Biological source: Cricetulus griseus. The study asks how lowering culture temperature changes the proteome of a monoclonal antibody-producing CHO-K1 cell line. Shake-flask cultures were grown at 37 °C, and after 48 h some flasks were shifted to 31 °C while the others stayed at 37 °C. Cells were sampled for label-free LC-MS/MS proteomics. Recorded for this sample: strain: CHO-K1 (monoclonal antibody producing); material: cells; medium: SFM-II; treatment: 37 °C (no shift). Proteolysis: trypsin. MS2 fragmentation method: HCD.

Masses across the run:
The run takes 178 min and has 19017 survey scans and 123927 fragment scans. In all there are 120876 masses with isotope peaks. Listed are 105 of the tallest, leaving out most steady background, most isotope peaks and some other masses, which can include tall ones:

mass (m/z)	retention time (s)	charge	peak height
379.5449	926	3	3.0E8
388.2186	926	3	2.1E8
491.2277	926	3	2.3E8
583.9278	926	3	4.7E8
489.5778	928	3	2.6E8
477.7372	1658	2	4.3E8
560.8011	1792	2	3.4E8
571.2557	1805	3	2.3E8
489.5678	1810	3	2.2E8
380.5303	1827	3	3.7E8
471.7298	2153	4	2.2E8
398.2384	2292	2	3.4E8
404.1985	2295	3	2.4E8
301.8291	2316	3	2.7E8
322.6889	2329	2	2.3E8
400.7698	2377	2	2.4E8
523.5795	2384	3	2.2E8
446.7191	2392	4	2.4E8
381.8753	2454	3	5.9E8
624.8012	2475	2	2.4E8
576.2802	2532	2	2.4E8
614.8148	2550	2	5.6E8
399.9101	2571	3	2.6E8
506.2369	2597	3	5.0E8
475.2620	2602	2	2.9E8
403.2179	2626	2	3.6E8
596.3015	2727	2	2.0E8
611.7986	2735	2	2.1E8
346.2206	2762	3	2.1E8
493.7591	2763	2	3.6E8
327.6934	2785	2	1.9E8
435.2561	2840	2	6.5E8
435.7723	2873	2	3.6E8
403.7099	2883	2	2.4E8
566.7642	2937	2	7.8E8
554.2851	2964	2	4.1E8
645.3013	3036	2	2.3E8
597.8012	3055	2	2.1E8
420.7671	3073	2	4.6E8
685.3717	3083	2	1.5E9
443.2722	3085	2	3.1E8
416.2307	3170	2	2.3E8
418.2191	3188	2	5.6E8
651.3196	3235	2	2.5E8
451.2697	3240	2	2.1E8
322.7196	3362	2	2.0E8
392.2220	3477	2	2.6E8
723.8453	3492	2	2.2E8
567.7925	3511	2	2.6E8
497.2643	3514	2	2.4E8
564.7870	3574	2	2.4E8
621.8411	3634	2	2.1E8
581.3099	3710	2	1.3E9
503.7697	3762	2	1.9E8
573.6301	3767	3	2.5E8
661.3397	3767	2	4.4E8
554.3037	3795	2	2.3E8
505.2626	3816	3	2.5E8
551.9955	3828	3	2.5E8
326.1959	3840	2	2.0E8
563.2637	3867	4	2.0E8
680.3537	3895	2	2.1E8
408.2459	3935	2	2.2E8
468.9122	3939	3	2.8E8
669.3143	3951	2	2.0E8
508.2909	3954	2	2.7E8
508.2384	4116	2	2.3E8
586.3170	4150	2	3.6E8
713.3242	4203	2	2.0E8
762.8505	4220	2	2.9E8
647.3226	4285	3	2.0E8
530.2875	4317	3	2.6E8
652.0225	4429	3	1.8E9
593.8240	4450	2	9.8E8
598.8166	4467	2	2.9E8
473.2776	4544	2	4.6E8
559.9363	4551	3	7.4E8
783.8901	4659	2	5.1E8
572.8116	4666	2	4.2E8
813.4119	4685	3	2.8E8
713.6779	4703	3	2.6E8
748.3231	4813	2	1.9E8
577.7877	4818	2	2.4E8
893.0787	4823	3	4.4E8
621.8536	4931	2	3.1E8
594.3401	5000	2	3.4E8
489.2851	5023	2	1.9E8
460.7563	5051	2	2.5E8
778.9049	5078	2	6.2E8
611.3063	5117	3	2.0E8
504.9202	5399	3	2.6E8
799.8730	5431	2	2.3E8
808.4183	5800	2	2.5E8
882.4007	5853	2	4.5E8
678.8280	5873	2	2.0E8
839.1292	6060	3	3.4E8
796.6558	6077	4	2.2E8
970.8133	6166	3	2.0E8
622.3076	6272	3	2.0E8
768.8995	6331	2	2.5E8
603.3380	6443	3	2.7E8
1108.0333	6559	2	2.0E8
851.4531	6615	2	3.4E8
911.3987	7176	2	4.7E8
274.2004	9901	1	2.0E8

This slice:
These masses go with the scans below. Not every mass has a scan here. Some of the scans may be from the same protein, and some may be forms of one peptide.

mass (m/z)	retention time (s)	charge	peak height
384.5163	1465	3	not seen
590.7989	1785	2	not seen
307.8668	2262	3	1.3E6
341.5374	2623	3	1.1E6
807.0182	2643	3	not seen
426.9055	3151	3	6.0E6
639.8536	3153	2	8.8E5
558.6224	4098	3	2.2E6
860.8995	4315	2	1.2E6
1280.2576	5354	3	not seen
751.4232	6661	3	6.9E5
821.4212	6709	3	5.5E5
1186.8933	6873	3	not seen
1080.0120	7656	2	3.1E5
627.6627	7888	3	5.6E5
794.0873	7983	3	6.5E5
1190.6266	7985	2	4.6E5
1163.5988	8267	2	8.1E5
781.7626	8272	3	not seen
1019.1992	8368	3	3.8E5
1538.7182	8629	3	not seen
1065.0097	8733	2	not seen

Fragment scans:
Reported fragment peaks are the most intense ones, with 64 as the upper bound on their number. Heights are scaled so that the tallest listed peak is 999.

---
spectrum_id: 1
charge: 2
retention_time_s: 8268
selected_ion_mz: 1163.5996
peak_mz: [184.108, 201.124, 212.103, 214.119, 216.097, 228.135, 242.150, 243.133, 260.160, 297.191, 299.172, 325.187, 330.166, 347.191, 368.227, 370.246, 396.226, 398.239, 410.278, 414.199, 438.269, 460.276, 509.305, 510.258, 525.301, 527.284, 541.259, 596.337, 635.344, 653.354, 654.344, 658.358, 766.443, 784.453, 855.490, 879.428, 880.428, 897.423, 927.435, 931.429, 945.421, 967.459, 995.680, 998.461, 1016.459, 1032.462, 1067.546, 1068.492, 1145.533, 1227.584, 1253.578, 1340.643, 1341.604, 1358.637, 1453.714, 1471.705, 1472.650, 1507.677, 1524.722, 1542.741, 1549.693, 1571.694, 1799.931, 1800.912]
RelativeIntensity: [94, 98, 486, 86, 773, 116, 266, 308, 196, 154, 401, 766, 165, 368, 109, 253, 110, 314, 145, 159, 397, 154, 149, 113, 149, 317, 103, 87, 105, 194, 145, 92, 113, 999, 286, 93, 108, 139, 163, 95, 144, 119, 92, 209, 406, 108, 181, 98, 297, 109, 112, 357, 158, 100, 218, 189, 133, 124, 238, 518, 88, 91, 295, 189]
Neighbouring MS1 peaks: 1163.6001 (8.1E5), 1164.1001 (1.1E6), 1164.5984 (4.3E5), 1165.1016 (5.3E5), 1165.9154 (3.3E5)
Candidate: ALNVEPDGTGLTCSLAPNIISQL
Assignment confidence: very high, 99%
Alternative assignments: -
Assignments: internal-PN-CO (184.108), internal-SL (201.124), internal-PN (212.103), internal-NV (214.119), internal-SQ (216.097), internal-LN (228.135), y2-H2O (242.150), y2-NH3 (243.133), y2 (260.160), b3 (299.172), internal-PNI (325.187), y3-NH3 (330.166), y3 (347.191), a4 (370.246), internal-LAPN (396.226), b4 (398.239), internal-PNII (438.269), y4 (460.276), b5-NH3 (510.258), internal-PNIIS (525.301), b5 (527.284), internal-PDGTGL (541.259), y7-H2O (766.443), y7 (784.453), y8 (855.490), b9-H2O (879.428), b9 (897.423), b11 (1067.546), b13-H2O (1253.578), b14-NH3 (1341.604), b14 (1358.637), b15-H2O (1453.714), b15 (1471.705), b16-H2O (1524.722), b16 (1542.741), y18 (1799.931)

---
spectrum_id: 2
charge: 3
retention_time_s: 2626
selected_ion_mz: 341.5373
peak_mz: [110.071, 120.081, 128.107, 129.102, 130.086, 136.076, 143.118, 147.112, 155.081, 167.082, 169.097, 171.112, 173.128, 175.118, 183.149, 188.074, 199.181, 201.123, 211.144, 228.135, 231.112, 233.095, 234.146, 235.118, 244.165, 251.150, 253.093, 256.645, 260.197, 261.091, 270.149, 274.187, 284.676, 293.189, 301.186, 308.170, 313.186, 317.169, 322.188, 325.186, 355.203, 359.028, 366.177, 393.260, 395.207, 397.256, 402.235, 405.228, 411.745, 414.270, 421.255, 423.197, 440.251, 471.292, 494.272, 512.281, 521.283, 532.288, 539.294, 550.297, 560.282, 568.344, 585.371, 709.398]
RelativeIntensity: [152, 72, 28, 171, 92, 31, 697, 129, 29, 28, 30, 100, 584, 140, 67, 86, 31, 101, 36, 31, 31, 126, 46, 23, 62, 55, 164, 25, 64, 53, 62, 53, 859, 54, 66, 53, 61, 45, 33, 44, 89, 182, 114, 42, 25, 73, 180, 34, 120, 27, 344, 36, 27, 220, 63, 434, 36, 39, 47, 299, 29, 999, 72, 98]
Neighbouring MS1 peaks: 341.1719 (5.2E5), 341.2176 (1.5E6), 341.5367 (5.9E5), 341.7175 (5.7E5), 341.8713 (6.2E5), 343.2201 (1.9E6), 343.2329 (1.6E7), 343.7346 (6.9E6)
Candidate: SILGLHPASK
Assignment confidence: very high, 99%
Alternative assignments: -
Assignments: Imm-H (110.071), y1-H2O (129.102), y1-NH3 (130.086), y1 (147.112), a2 (173.128), b2 (201.123), y2 (234.146), y5++ (270.149), internal-GLH (308.170), y7++ (355.203), y4 (402.235), y8++ (411.745), internal-LGLH (421.255), y5-H2O (521.283), y5 (539.294), y7 (709.398)

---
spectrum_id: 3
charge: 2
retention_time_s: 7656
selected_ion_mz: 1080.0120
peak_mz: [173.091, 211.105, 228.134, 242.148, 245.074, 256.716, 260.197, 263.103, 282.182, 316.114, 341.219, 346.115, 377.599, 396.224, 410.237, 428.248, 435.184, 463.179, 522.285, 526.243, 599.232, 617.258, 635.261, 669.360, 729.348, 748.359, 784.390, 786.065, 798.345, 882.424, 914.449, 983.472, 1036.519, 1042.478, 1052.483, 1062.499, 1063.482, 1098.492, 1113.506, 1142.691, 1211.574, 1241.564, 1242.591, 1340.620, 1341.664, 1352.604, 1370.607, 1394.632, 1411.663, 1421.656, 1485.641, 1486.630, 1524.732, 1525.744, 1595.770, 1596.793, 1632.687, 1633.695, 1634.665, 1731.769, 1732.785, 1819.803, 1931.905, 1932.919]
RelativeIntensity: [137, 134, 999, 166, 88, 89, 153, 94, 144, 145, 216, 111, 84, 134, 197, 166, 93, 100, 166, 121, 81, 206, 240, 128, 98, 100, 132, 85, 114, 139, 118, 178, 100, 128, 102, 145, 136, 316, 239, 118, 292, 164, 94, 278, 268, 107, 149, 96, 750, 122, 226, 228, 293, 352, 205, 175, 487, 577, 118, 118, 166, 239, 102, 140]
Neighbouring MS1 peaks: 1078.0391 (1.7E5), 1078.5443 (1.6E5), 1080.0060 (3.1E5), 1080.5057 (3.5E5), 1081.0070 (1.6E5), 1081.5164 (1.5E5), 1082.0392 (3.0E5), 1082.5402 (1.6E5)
Candidate: VQLSVFDEQAEEDFFDLK
Assignment confidence: very high, 99%
Alternative assignments: -
Assignments: b2-NH3 (211.105), b2 (228.134), y2 (260.197), b3 (341.219), b4-H2O (410.237), b4 (428.248), y4 (522.285), y5 (669.360), y6 (784.390), y8 (1042.478), y9 (1113.506), y10 (1241.564), y11-H2O (1352.604), y11 (1370.607), y12 (1485.641), y13 (1632.687), y13 M+1 (1633.695), y14 (1731.769), y14 M+1 (1732.785), y16 (1931.905), y16 M+1 (1932.919)
Further peaks fit a co-eluting peptide: TAFDEAIAELDTLNEESYK (2+, m/z 1080.00): b2 (173.091), b4 (435.184), y7 (882.424), y8 (983.472), y9 (1098.492), y10 (1211.574), y11 (1340.620), y12 (1411.663), y13 (1524.732), y14 (1595.770)

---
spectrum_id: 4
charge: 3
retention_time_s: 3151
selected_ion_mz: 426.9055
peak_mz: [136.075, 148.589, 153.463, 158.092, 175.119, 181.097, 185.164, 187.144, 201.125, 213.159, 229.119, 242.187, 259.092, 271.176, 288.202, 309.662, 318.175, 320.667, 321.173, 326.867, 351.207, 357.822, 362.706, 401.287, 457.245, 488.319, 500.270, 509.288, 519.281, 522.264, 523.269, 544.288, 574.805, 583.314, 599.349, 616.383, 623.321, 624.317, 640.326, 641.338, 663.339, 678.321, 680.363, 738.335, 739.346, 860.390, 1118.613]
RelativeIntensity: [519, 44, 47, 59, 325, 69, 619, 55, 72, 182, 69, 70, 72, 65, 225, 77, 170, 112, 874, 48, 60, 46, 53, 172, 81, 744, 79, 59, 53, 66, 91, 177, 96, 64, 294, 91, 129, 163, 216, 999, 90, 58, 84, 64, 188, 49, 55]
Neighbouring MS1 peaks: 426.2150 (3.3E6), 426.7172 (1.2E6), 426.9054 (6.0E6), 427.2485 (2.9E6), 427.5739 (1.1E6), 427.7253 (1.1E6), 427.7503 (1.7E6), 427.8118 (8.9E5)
Candidate: LKEEYQSLIR
Assignment confidence: very high, 99%
Alternative assignments: -
Assignments: Imm-Y (136.075), y1-NH3 (158.092), y1 (175.119), b2 (242.187), y2-NH3 (271.176), y2 (288.202), y3 (401.287), y4 (488.319), b4 (500.270), b9-NH3++ (544.288), y9-NH3++ (574.805), y9++ (583.314), y5-NH3 (599.349), y5 (616.383), b5 (663.339)

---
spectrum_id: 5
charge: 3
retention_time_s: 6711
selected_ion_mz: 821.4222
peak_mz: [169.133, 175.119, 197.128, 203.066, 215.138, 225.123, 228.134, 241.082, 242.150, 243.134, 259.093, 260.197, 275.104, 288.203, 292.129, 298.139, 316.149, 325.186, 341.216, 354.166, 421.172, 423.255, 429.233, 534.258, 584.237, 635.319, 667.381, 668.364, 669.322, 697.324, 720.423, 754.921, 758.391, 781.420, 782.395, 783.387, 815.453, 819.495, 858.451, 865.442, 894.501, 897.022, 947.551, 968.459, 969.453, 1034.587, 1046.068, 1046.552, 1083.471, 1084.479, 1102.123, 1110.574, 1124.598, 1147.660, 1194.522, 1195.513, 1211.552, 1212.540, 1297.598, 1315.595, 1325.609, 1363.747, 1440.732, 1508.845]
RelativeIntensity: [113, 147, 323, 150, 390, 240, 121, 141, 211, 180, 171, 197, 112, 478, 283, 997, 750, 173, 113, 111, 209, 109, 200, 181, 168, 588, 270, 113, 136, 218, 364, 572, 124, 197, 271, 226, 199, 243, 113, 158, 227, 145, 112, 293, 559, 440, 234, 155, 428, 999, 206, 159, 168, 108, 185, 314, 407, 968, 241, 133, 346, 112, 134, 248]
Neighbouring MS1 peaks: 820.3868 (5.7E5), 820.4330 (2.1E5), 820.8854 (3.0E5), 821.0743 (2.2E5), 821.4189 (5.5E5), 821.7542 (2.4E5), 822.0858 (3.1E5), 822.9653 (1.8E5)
Candidate: ELEEENLNKSEISQVFEIALK
Assignment confidence: high, 90%
Alternative assignments: -
Assignments: a2 (215.138), b2-H2O (225.123), b2 (243.134), y2 (260.197), b3-H2O (354.166), y6 (720.423), y7 (819.495), y8 (947.551), y9 (1034.587), y19++ (1110.574), y10 (1147.660), b11-H2O (1297.598), b11 (1315.595), y12 (1363.747)
Further peaks fit a co-eluting peptide: DSLLQDGEFTMDLR (2+, m/z 820.38): y1 (175.119), b2 (203.066), y2 (288.203), b3 (316.149), b4 (429.233), y5 (635.319), y9 (1083.471)

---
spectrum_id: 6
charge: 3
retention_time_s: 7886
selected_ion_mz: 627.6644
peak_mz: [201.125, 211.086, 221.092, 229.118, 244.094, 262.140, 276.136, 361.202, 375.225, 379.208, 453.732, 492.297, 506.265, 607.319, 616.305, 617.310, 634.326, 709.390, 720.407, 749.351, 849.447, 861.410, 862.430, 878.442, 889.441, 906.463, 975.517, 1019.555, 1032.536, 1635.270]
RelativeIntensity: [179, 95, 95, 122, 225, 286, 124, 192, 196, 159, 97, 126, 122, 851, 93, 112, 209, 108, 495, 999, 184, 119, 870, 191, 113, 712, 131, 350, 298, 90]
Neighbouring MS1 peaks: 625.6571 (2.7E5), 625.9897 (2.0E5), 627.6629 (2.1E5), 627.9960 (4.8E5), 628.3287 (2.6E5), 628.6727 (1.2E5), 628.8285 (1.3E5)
Candidate: HLQIDIEGLIDQMIDK
Assignment confidence: very high, 99%
Alternative assignments: -
Assignments: internal-ID-CO (201.125), internal-ID (229.118), internal-DQ (244.094), y2 (262.140), b3-H2O (361.202), y3 (375.225), b3 (379.208), b8++ (453.732), b4 (492.297), y4 (506.265), b5 (607.319), y5-H2O (616.305), y5 (634.326), b6 (720.407), y6 (749.351), b7 (849.447), y7 (862.430), b8-NH3 (889.441), b8 (906.463), y8 (975.517), b9 (1019.555), y9 (1032.536)

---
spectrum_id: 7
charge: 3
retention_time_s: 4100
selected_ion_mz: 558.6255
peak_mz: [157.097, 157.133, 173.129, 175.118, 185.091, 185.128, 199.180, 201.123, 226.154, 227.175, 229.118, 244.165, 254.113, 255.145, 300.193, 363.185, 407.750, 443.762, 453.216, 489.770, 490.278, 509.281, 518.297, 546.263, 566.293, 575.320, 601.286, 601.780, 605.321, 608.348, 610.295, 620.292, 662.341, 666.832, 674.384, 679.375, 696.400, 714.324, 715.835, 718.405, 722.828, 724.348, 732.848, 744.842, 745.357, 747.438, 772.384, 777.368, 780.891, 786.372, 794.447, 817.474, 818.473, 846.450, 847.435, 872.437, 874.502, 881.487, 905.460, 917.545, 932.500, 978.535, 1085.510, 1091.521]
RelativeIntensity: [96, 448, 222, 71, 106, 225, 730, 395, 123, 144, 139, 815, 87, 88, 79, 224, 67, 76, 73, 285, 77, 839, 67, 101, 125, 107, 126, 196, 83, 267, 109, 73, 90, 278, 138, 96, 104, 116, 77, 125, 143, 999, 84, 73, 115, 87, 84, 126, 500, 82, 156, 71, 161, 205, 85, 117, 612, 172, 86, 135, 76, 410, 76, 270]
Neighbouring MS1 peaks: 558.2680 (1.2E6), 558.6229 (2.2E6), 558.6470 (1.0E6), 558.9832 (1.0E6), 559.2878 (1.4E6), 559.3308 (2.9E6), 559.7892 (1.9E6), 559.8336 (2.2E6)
Candidate: LLDLQGEKDALDSEK
Assignment confidence: very high, 99%
Alternative assignments: -
Assignments: a2 (199.180), b2 (227.175), y3 (363.185), y10++ (546.263), y11-H2O++ (601.286), y11-NH3++ (601.780), y11++ (610.295), y6 (662.341), y12++ (666.832), y13-NH3++ (715.835), y13++ (724.348), y14-NH3++ (772.384), y7 (777.368), y14++ (780.891), y8 (905.460), y10 (1091.521)
Further peaks fit a co-eluting peptide: SLVAFLKDPK (2+, m/z 559.33): b2 (201.123), y2 (244.165), b3 (300.193), b5 (518.297), y6 (747.438), y7 (818.473), b8 (874.502), y8 (917.545)

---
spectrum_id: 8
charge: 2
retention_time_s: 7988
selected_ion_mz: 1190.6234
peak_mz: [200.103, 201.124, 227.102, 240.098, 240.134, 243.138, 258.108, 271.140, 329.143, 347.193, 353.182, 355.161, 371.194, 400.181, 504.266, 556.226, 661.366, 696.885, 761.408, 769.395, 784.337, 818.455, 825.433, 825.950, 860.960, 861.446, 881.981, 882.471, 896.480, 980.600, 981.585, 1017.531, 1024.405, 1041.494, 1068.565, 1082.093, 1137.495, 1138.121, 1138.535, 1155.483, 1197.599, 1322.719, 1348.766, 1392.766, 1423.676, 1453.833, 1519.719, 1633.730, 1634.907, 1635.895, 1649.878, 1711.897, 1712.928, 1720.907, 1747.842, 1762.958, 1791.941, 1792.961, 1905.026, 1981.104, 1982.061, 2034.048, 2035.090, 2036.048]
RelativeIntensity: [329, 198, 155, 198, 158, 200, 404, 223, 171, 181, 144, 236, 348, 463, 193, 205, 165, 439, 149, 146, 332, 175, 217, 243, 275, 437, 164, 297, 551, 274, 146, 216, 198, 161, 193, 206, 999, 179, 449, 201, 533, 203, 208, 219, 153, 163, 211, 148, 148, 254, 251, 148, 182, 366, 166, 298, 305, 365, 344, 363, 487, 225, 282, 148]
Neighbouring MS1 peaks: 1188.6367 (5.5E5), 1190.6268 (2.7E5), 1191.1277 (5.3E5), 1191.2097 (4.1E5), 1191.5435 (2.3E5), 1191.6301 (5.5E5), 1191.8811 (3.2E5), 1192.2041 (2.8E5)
Candidate: AAGAEPATC(+57.02)VLRPELLAAIEQLS
Assignment confidence: very high, 99%
Alternative assignments: -
Assignments: b3 (200.103), y2-H2O (201.124), internal-GAE-H2O (240.098), internal-GAE (258.108), b4 (271.140), internal-AGAE (329.143), y3 (347.193), internal-IEQ-H2O (353.182), internal-GAEP (355.161), internal-IEQ (371.194), b5 (400.181), y12-H2O++ (661.366), b16++ (825.433), b17++ (860.960), b18++ (896.480), b20++ (1017.531), b11 (1041.494), y20-H2O++ (1082.093), b22++ (1138.121), b12 (1197.599), y12-NH3 (1322.719), b14 (1423.676), b16 (1649.878), b17 (1720.907), b18 (1791.941), b19 (1905.026), y18 (1981.104), b20 (2034.048)

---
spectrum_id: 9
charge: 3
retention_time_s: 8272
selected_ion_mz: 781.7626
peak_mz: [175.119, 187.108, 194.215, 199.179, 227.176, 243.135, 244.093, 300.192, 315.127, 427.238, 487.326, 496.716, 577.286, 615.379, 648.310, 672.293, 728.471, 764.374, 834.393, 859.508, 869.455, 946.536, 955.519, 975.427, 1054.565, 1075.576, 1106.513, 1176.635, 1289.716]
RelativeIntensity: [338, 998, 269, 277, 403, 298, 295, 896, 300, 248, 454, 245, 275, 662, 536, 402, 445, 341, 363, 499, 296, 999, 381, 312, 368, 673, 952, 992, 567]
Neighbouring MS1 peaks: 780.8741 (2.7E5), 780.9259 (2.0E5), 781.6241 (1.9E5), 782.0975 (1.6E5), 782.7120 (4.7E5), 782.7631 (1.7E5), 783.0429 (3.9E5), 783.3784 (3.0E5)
Candidate: SVILEVNEAVLTESMIQNLIK
Assignment confidence: very high, 99%
Alternative assignments: -
Assignments: b2 (187.108), internal-IL-CO (199.179), internal-IL (227.176), internal-LE (243.135), internal-NE (244.093), b3 (300.192), y4 (487.326), y5 (615.379), y6 (728.471), y7 (859.508), y8 (946.536), b9 (955.519), b10 (1054.565), y9 (1075.576), y10 (1176.635), y11 (1289.716)

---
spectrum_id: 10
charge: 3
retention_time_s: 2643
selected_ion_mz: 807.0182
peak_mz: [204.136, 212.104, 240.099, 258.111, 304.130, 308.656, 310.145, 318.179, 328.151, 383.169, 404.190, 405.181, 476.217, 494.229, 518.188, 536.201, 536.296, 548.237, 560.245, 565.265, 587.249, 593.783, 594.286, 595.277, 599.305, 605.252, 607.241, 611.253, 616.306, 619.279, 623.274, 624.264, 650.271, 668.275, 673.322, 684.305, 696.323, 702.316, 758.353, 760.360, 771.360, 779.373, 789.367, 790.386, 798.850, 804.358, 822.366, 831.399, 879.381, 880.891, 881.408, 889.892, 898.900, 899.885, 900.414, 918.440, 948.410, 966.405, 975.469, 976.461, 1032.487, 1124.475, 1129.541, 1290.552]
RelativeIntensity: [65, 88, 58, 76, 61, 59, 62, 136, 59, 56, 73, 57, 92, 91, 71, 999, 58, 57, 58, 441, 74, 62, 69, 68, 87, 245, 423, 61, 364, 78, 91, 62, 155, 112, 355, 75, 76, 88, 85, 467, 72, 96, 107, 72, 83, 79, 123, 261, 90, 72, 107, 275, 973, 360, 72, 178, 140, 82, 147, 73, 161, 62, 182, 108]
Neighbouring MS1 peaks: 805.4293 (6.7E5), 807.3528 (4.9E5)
Candidate: TSSFAEPGGGGGGGGGGPGGSASGPGGSGGGK
Assignment confidence: high, 90%
Alternative assignments: -
Assignments: y2 (204.136), internal-PGG (212.104), b3-H2O (258.111), y8++ (308.656), y4 (318.179), internal-PGGGGG (383.169), b4-H2O (405.181), b5-H2O (476.217), b5 (494.229), y15++ (565.265), y16++ (593.783), y16++ M+1 (594.286), a6 (595.277), b6-H2O (605.252), y8 (616.306), b6 (623.274), y9 (673.322), b7-H2O (702.316), y10 (760.360), y11 (831.399), y26-H2O++ (889.892), y26++ (898.900), y12-H2O (900.414), y12 (918.440), b11 (948.410), y13 (975.469), y14 (1032.487), y15 (1129.541), b17 (1290.552)

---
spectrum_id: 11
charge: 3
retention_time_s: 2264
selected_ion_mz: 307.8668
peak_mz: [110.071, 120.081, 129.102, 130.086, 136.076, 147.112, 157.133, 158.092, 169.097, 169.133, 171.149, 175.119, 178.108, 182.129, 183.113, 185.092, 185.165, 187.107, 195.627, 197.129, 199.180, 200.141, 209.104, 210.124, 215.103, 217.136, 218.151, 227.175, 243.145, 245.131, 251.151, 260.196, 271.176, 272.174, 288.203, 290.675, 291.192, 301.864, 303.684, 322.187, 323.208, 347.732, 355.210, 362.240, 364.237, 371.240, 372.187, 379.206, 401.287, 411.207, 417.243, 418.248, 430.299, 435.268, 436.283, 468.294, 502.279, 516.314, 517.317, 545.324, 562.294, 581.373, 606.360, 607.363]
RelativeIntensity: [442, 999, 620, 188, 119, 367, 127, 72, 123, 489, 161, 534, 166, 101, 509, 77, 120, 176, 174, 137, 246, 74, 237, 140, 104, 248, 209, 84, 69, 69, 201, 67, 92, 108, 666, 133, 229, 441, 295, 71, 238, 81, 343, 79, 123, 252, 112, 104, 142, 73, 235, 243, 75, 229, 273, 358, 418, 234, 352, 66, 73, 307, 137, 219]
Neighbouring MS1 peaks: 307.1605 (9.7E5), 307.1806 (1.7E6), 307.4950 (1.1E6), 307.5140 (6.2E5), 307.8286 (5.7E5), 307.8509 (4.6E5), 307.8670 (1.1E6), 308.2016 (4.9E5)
Candidate: QVILLHAK
Assignment confidence: very high, 99%
Alternative assignments: -
Assignments: Imm-H (110.071), y1-H2O (129.102), y1-NH3 (130.086), y1 (147.112), y3++ (178.108), a2 (200.141), b2-H2O (210.124), y2 (218.151), y5++ (291.192), prec-H2O+++ (301.864), internal-LHA (322.187), b3-H2O (323.208), y6++ (347.732), y3 (355.210), internal-LLH (364.237), b4-H2O (436.283), y4 (468.294), y5 (581.373)

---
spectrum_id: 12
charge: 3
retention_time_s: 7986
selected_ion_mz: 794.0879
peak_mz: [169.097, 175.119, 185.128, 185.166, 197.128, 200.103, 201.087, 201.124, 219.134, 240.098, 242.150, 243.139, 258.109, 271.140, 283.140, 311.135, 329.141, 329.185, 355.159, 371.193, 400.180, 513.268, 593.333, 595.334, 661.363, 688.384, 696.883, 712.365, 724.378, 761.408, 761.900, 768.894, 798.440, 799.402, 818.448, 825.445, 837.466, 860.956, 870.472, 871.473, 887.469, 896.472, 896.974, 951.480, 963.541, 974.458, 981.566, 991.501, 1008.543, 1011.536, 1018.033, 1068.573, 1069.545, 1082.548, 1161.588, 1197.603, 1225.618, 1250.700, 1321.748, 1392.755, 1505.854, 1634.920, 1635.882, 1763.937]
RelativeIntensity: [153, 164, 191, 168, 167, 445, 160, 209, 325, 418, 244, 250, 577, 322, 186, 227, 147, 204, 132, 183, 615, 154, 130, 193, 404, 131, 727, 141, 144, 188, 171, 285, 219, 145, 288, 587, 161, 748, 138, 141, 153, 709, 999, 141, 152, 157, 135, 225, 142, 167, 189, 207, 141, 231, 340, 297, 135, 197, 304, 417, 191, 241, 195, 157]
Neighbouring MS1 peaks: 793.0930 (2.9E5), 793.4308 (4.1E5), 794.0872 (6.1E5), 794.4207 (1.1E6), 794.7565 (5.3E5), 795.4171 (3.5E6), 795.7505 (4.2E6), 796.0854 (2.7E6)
The same neutral mass as scan 8, in a different charge state and at about the same time. The peaks in common include that scan's b3, b4, b5, b12, b16++, b17++ and b18++.
Candidate: AAGAEPATC(+57.02)VLRPELLAAIEQLS
Assignment confidence: high, 90%
Alternative assignments: -
Assignments: b3 (200.103), y2-H2O (201.124), y2 (219.134), internal-GAE-H2O (240.098), internal-GAE (258.109), b4 (271.140), y3-H2O (329.185), internal-GAEP (355.159), internal-IEQ (371.193), b5 (400.180), b15++ (768.894), b16++ (825.445), b17++ (860.956), b18-H2O++ (887.469), b18++ (896.472), b18++ M+1 (896.974), b20-H2O++ (1008.543), b12 (1197.603), y12-H2O (1321.748)

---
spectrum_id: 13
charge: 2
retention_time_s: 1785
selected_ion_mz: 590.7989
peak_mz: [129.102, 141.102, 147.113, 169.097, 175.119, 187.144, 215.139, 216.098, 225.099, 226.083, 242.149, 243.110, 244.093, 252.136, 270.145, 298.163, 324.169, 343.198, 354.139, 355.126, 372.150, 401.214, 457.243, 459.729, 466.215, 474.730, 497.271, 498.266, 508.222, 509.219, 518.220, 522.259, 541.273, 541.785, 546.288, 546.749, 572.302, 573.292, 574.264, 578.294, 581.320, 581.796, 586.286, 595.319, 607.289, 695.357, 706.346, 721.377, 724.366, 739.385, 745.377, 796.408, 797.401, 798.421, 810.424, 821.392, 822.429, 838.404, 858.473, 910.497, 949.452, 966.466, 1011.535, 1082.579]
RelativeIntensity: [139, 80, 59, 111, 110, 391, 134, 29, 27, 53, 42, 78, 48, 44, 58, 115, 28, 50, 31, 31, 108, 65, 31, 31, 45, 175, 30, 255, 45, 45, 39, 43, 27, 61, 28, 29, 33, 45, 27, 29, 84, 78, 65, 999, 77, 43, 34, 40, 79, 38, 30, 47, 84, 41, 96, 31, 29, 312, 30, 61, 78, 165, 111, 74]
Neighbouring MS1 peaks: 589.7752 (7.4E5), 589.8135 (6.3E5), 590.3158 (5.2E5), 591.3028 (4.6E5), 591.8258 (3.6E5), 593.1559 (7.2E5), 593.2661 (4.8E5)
Candidate: TLQNEPPPER
Assignment confidence: very high, 99%
Alternative assignments: -
Assignments: y1 (175.119), a2 (187.144), b2 (215.139), internal-NE-CO (216.098), internal-NE-H2O (226.083), internal-LQ (242.149), internal-QN (243.110), internal-NE (244.093), y5++ (298.163), b3 (343.198), internal-QNE-H2O (354.139), internal-QNE (372.150), y3 (401.214), b4 (457.243), y8-H2O++ (474.730), y4 (498.266), y5-NH3 (578.294), prec-H2O++ (581.796), b5 (586.286), y5 (595.319), y6-H2O (706.346), y6 (724.366), y7 (838.404), y8 (966.466)

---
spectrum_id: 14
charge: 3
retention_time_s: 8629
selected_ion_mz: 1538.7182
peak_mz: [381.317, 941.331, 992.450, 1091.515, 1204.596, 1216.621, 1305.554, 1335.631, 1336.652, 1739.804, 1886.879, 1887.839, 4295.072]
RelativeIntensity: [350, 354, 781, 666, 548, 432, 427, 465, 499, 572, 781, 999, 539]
Candidate: NSSAMYGDDPTVQPLHDITDEQVLVFFEQMLVDMNLNEEK as its M+2 isotope
Assignment confidence: low, 55%
Alternative assignments: -
Assignments: b9 (941.331), y8 (992.450), y9 (1091.515), y10 (1204.596), y11 (1335.631), y14 (1739.804), y15 (1886.879)

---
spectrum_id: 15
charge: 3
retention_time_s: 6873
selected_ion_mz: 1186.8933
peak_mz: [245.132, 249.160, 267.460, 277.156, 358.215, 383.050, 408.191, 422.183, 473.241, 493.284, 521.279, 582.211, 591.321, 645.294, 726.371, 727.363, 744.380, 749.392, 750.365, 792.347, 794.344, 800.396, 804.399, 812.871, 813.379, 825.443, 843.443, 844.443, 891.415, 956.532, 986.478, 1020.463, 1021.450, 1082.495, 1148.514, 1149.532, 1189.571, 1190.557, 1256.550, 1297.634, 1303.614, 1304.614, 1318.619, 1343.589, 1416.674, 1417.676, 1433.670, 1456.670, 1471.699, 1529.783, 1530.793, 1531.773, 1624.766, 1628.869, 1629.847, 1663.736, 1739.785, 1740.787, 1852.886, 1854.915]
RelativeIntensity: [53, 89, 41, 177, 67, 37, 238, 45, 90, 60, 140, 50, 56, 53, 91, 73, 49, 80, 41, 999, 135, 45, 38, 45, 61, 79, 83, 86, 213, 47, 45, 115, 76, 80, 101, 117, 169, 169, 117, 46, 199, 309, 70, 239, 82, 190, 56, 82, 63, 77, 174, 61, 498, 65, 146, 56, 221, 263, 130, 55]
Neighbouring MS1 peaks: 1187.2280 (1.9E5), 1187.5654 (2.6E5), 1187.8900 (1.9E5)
Candidate: GILSSQTENEGLANGPDVLETDGLQEVPLC(+57.02)SC(+57.02)R
Assignment confidence: high, 90%
Alternative assignments: -
Assignments: y3 (422.183), y4 (582.211), y6 (792.347), y7 (891.415), y8 (1020.463), y9 (1148.514), y11 (1318.619), b15 (1471.699), y14 (1663.736)

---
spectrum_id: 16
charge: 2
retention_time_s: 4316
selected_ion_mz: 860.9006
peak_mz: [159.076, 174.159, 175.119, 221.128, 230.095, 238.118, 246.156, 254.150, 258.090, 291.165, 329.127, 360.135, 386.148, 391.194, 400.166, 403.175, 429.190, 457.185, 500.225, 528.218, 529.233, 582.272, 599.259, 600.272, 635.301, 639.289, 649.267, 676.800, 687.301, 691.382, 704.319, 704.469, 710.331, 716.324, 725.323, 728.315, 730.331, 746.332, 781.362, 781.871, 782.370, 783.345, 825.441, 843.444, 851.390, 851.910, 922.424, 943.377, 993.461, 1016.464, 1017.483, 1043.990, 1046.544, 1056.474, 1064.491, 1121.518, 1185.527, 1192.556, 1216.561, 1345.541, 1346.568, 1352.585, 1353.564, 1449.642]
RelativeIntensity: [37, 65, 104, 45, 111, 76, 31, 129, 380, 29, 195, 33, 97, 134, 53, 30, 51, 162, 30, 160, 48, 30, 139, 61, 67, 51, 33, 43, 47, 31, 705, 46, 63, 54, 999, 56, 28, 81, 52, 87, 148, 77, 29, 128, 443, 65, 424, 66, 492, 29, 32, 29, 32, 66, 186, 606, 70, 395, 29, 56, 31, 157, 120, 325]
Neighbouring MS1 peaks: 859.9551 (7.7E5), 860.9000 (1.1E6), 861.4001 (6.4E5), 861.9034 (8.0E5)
Candidate: ASLPC(+57.02)AGAAAFPTDSER
Assignment confidence: very high, 99%
Alternative assignments: -
Assignments: b2 (159.076), y1 (175.119), internal-PC(+57.02)-CO (230.095), b3-H2O (254.150), internal-PC(+57.02) (258.090), internal-PC(+57.02)A (329.127), internal-C(+57.02)AGA (360.135), internal-PC(+57.02)AG (386.148), y3 (391.194), internal-PC(+57.02)AGA (457.185), internal-PC(+57.02)AGAA (528.218), b6-H2O (582.272), b6 (600.272), b7-H2O (639.289), y13++ (676.800), y6-NH3 (687.301), y6 (704.319), b8-H2O (710.331), y14-H2O++ (716.324), y14++ (725.323), b9-H2O (781.362), y15++ (781.871), y15++ M+1 (782.370), y7 (851.390), y8 (922.424), y9 (993.461), b11 (1017.483), y10 (1064.491), y11 (1121.518), y12 (1192.556), y13 (1352.585), y14 (1449.642)

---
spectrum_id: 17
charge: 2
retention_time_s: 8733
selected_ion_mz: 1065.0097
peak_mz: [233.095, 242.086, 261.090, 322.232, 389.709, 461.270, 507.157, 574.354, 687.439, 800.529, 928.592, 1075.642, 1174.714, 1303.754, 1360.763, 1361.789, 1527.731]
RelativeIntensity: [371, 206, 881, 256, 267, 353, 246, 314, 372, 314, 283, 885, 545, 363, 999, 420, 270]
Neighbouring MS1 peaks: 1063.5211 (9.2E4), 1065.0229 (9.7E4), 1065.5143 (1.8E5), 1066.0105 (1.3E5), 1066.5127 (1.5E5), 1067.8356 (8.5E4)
Candidate: MEMDDFGEVFQILLNTVK
Assignment confidence: very high, 99%
Alternative assignments: -
Assignments: a2 (233.095), b2 (261.090), y4 (461.270), b4 (507.157), y5 (574.354), y6 (687.439), y7 (800.529), y8 (928.592), y9 (1075.642), y10 (1174.714), y11 (1303.754), y12 (1360.763)

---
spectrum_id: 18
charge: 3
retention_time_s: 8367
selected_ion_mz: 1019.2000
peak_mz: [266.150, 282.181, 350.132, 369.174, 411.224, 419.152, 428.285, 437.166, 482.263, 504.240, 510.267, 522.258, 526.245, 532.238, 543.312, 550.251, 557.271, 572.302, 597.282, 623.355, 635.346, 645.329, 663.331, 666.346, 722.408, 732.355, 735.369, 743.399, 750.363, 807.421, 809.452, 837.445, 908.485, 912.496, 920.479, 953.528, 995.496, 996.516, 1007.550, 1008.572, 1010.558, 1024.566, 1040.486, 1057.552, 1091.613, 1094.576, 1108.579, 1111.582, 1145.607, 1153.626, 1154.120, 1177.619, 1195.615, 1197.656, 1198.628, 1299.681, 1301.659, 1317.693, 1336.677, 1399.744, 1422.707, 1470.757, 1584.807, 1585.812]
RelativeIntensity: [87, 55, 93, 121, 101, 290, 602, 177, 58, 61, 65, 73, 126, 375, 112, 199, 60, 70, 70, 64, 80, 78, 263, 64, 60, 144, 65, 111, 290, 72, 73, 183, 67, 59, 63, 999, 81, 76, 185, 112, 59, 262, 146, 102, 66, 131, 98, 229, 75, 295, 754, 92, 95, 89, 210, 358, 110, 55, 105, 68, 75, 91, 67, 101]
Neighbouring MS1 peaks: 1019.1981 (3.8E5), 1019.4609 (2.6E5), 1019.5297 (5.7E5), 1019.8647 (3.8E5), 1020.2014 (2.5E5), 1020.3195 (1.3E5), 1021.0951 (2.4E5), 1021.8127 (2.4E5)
Candidate: DAYSLISPPAPFLVDAVTSSAPLAEDPALK
Assignment confidence: very high, 99%
Alternative assignments: -
Assignments: internal-PPA (266.150), internal-APL (282.181), b3 (350.132), internal-PLAE (411.224), b4-H2O (419.152), y4 (428.285), b4 (437.166), internal-PPAPF (510.267), a5 (522.258), internal-PLAED (526.245), b5-H2O (532.238), y5 (543.312), b5 (550.251), internal-PPAPFL (623.355), b6-H2O (645.329), b6 (663.331), b7-H2O (732.355), y7 (743.399), b7 (750.363), y9 (953.528), y10-NH3 (1007.550), y10 (1024.566), y11-NH3 (1094.576), y11 (1111.582), y23++ (1153.626), y23++ M+1 (1154.120), y12 (1198.628), y13 (1299.681), y16 (1584.807), y16 M+1 (1585.812)

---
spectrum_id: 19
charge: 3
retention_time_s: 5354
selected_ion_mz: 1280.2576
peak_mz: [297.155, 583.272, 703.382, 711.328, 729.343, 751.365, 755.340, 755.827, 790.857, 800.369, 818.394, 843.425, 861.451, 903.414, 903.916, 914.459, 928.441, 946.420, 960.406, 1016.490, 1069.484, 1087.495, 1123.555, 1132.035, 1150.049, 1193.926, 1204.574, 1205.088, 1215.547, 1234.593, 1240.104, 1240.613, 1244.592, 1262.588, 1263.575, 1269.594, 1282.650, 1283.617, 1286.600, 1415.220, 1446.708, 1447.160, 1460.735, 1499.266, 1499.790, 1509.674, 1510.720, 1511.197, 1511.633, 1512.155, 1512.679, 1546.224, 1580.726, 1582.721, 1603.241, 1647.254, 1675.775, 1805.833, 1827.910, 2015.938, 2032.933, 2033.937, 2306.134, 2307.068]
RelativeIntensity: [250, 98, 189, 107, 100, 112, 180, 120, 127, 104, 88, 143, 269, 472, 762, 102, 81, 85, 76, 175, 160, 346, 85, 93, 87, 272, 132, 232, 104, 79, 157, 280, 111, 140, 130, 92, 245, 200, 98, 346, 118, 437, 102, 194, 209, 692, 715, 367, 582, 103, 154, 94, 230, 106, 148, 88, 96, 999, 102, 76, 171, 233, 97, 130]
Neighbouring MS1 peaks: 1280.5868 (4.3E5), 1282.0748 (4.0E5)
Candidate: ADTTTGSIAGAPEDDKSQ(+0.98)STVPQAPEC(+57.02)FDSAGPAGFVR
Assignment confidence: very low, 35%
Alternative assignments: ADTTTGSIAGAPEDDKSQSTVPQAPEC(+57.02)FDSAGPAGFVR as its M+1 isotope - very low, 20%
The 1 Da shift has two readings: isotope or deamidation.
Assignments for the leading candidate: internal-PQA (297.155), y7 (703.382), b8-H2O (729.343), y14++ (755.340), y15++ (790.857), b9-H2O (800.369), b9 (818.394), y9 (861.451), y17++ (903.414), y17++ M+1 (903.916), b11-H2O (928.441), y11 (1123.555), b26-H2O++ (1269.594), y27++ (1447.160), y14 (1509.674), y29++ (1511.197), b16-H2O (1512.679), y15 (1580.726), y31++ (1603.241), y17 (1805.833), b21-H2O (2015.938), b21 (2033.937)

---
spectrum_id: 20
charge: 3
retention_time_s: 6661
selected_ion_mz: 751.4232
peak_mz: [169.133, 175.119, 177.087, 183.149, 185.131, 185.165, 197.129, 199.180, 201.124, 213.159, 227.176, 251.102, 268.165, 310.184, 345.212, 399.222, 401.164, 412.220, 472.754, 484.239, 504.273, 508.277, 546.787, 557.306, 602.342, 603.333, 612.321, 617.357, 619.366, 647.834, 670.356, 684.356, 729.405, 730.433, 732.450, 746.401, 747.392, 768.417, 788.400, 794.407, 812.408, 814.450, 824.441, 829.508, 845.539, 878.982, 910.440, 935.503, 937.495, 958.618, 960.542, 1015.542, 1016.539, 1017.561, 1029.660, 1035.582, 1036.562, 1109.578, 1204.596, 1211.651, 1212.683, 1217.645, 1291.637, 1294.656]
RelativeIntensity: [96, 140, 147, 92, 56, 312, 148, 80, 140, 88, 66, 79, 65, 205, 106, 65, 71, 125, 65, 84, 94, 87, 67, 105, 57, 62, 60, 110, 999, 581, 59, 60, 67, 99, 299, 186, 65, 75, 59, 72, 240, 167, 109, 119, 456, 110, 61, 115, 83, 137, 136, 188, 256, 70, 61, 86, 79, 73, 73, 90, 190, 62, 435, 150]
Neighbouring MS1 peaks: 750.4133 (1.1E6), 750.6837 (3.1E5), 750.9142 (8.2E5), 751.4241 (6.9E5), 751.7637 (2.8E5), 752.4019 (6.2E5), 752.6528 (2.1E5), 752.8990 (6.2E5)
Candidate: SPGELSIQPSLNAILIPPHLR
Assignment confidence: very high, 99%
Alternative assignments: -
Assignments: y1 (175.119), y5++ (310.184), internal-PSLN (412.220), b5 (484.239), y5-NH3 (602.342), y5 (619.366), b7 (684.356), y6 (732.450), b8-H2O (794.407), b8 (812.408), y7 (845.539), y8 (958.618), y9 (1029.660), b11 (1109.578), b13 (1294.656)

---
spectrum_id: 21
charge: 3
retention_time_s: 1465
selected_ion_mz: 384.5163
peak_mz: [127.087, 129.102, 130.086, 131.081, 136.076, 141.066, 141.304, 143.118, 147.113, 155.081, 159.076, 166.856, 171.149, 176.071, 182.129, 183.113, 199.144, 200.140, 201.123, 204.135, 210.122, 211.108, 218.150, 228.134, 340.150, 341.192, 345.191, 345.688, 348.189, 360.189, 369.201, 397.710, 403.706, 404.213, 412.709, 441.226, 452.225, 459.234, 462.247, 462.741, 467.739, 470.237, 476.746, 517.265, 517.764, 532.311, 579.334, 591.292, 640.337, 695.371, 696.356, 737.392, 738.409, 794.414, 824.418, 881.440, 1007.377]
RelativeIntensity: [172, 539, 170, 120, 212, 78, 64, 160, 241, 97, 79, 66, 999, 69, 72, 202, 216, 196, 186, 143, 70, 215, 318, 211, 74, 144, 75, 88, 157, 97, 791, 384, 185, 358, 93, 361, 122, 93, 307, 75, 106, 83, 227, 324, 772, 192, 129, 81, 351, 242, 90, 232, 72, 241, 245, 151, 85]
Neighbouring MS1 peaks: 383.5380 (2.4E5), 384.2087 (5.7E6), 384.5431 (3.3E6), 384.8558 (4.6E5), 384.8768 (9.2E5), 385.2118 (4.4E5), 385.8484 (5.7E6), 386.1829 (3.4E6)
Candidate: LSSLENC(+57.02)SNK
Assignment confidence: low, 50%
Alternative assignments: -
Assignments: y1-H2O (129.102), y1-NH3 (130.086), y2++ (131.081), y1 (147.113), b2-H2O (183.113), b2 (201.123), y3 (348.189)
Further peaks fit a co-eluting peptide: VVASGPGLEHGK (3+, m/z 384.21): b2 (199.144), y2 (204.135), y3 (341.192), y4 (470.237), y6 (640.337), y7 (737.392), y8 (794.414)

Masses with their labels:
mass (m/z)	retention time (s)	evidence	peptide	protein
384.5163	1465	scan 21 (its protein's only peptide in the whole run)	LSSLENC(+57.02)SNK (uncertain)	Tet2, if the peptide is right (rests on one peptide)
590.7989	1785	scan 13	TLQNEPPPER	Stau1
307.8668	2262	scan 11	QVILLHAK	Dcakd
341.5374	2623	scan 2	SILGLHPASK	Ehmt1
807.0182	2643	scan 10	TSSFAEPGGGGGGGGGGPGGSASGPGGSGGGK	Gsk3a
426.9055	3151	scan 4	LKEEYQSLIR	Ufc1
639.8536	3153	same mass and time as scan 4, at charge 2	LKEEYQSLIR	Ufc1
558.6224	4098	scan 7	LLDLQGEKDALDSEK	Diaph1
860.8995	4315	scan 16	ASLPC(+57.02)AGAAAFPTDSER	Atg4b
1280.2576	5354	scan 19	ADTTTGSIAGAPEDDKSQ(+0.98)STVPQAPEC(+57.02)FDSAGPAGFVR (only a guess)	Ehmt1, if the peptide is right
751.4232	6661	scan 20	SPGELSIQPSLNAILIPPHLR	Gsk3a
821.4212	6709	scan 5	ELEEENLNKSEISQVFEIALK	Stau1
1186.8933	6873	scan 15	GILSSQTENEGLANGPDVLETDGLQEVPLC(+57.02)SC(+57.02)R	Ehmt1
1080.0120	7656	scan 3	VQLSVFDEQAEEDFFDLK	Diaph1
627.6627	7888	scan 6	HLQIDIEGLIDQMIDK	Diaph1
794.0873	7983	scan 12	AAGAEPATC(+57.02)VLRPELLAAIEQLS	Ubxn6
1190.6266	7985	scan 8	AAGAEPATC(+57.02)VLRPELLAAIEQLS	Ubxn6
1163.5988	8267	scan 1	ALNVEPDGTGLTCSLAPNIISQL	Prdx5
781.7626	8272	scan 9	SVILEVNEAVLTESMIQNLIK	Diaph1
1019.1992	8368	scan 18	DAYSLISPPAPFLVDAVTSSAPLAEDPALK	Epb41l5
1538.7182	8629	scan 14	NSSAMYGDDPTVQPLHDITDEQVLVFFEQMLVDMNLNEEK as its M+2 isotope (uncertain)	Diaph1, if the peptide is right
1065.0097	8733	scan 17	MEMDDFGEVFQILLNTVK	Diaph1

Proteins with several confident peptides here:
- Scans 2 and 15: 2 peptides of [histone H3]-lysine(9) N-methyltransferase (Ehmt1, A0A8C2QCS3). These scans cover residues 225-234 and 498-530 of its 1303 residues. Scan 19 may belong here too.
- Scans 3, 6, 7, 9 and 17: 5 peptides of Protein diaphanous homolog 1 (Diaph1, A0A9J7J7U5). These scans cover residues 360-377, 385-402, 456-471, 513-527 and 854-874 of its 1250 residues. Scan 14 may belong here too.
- Scans 5 and 13: 2 peptides of Double-stranded RNA-binding protein Staufen homolog 1 (Stau1, A0A8C2M1P2). These scans cover residues 71-80 and 87-107 of its 495 residues.
- Scans 10 and 20: 2 peptides of Glycogen synthase kinase-3 alpha isoform X2 (Gsk3a, A0A9J7H545). These scans cover residues 19-50 and 486-506 of its 543 residues.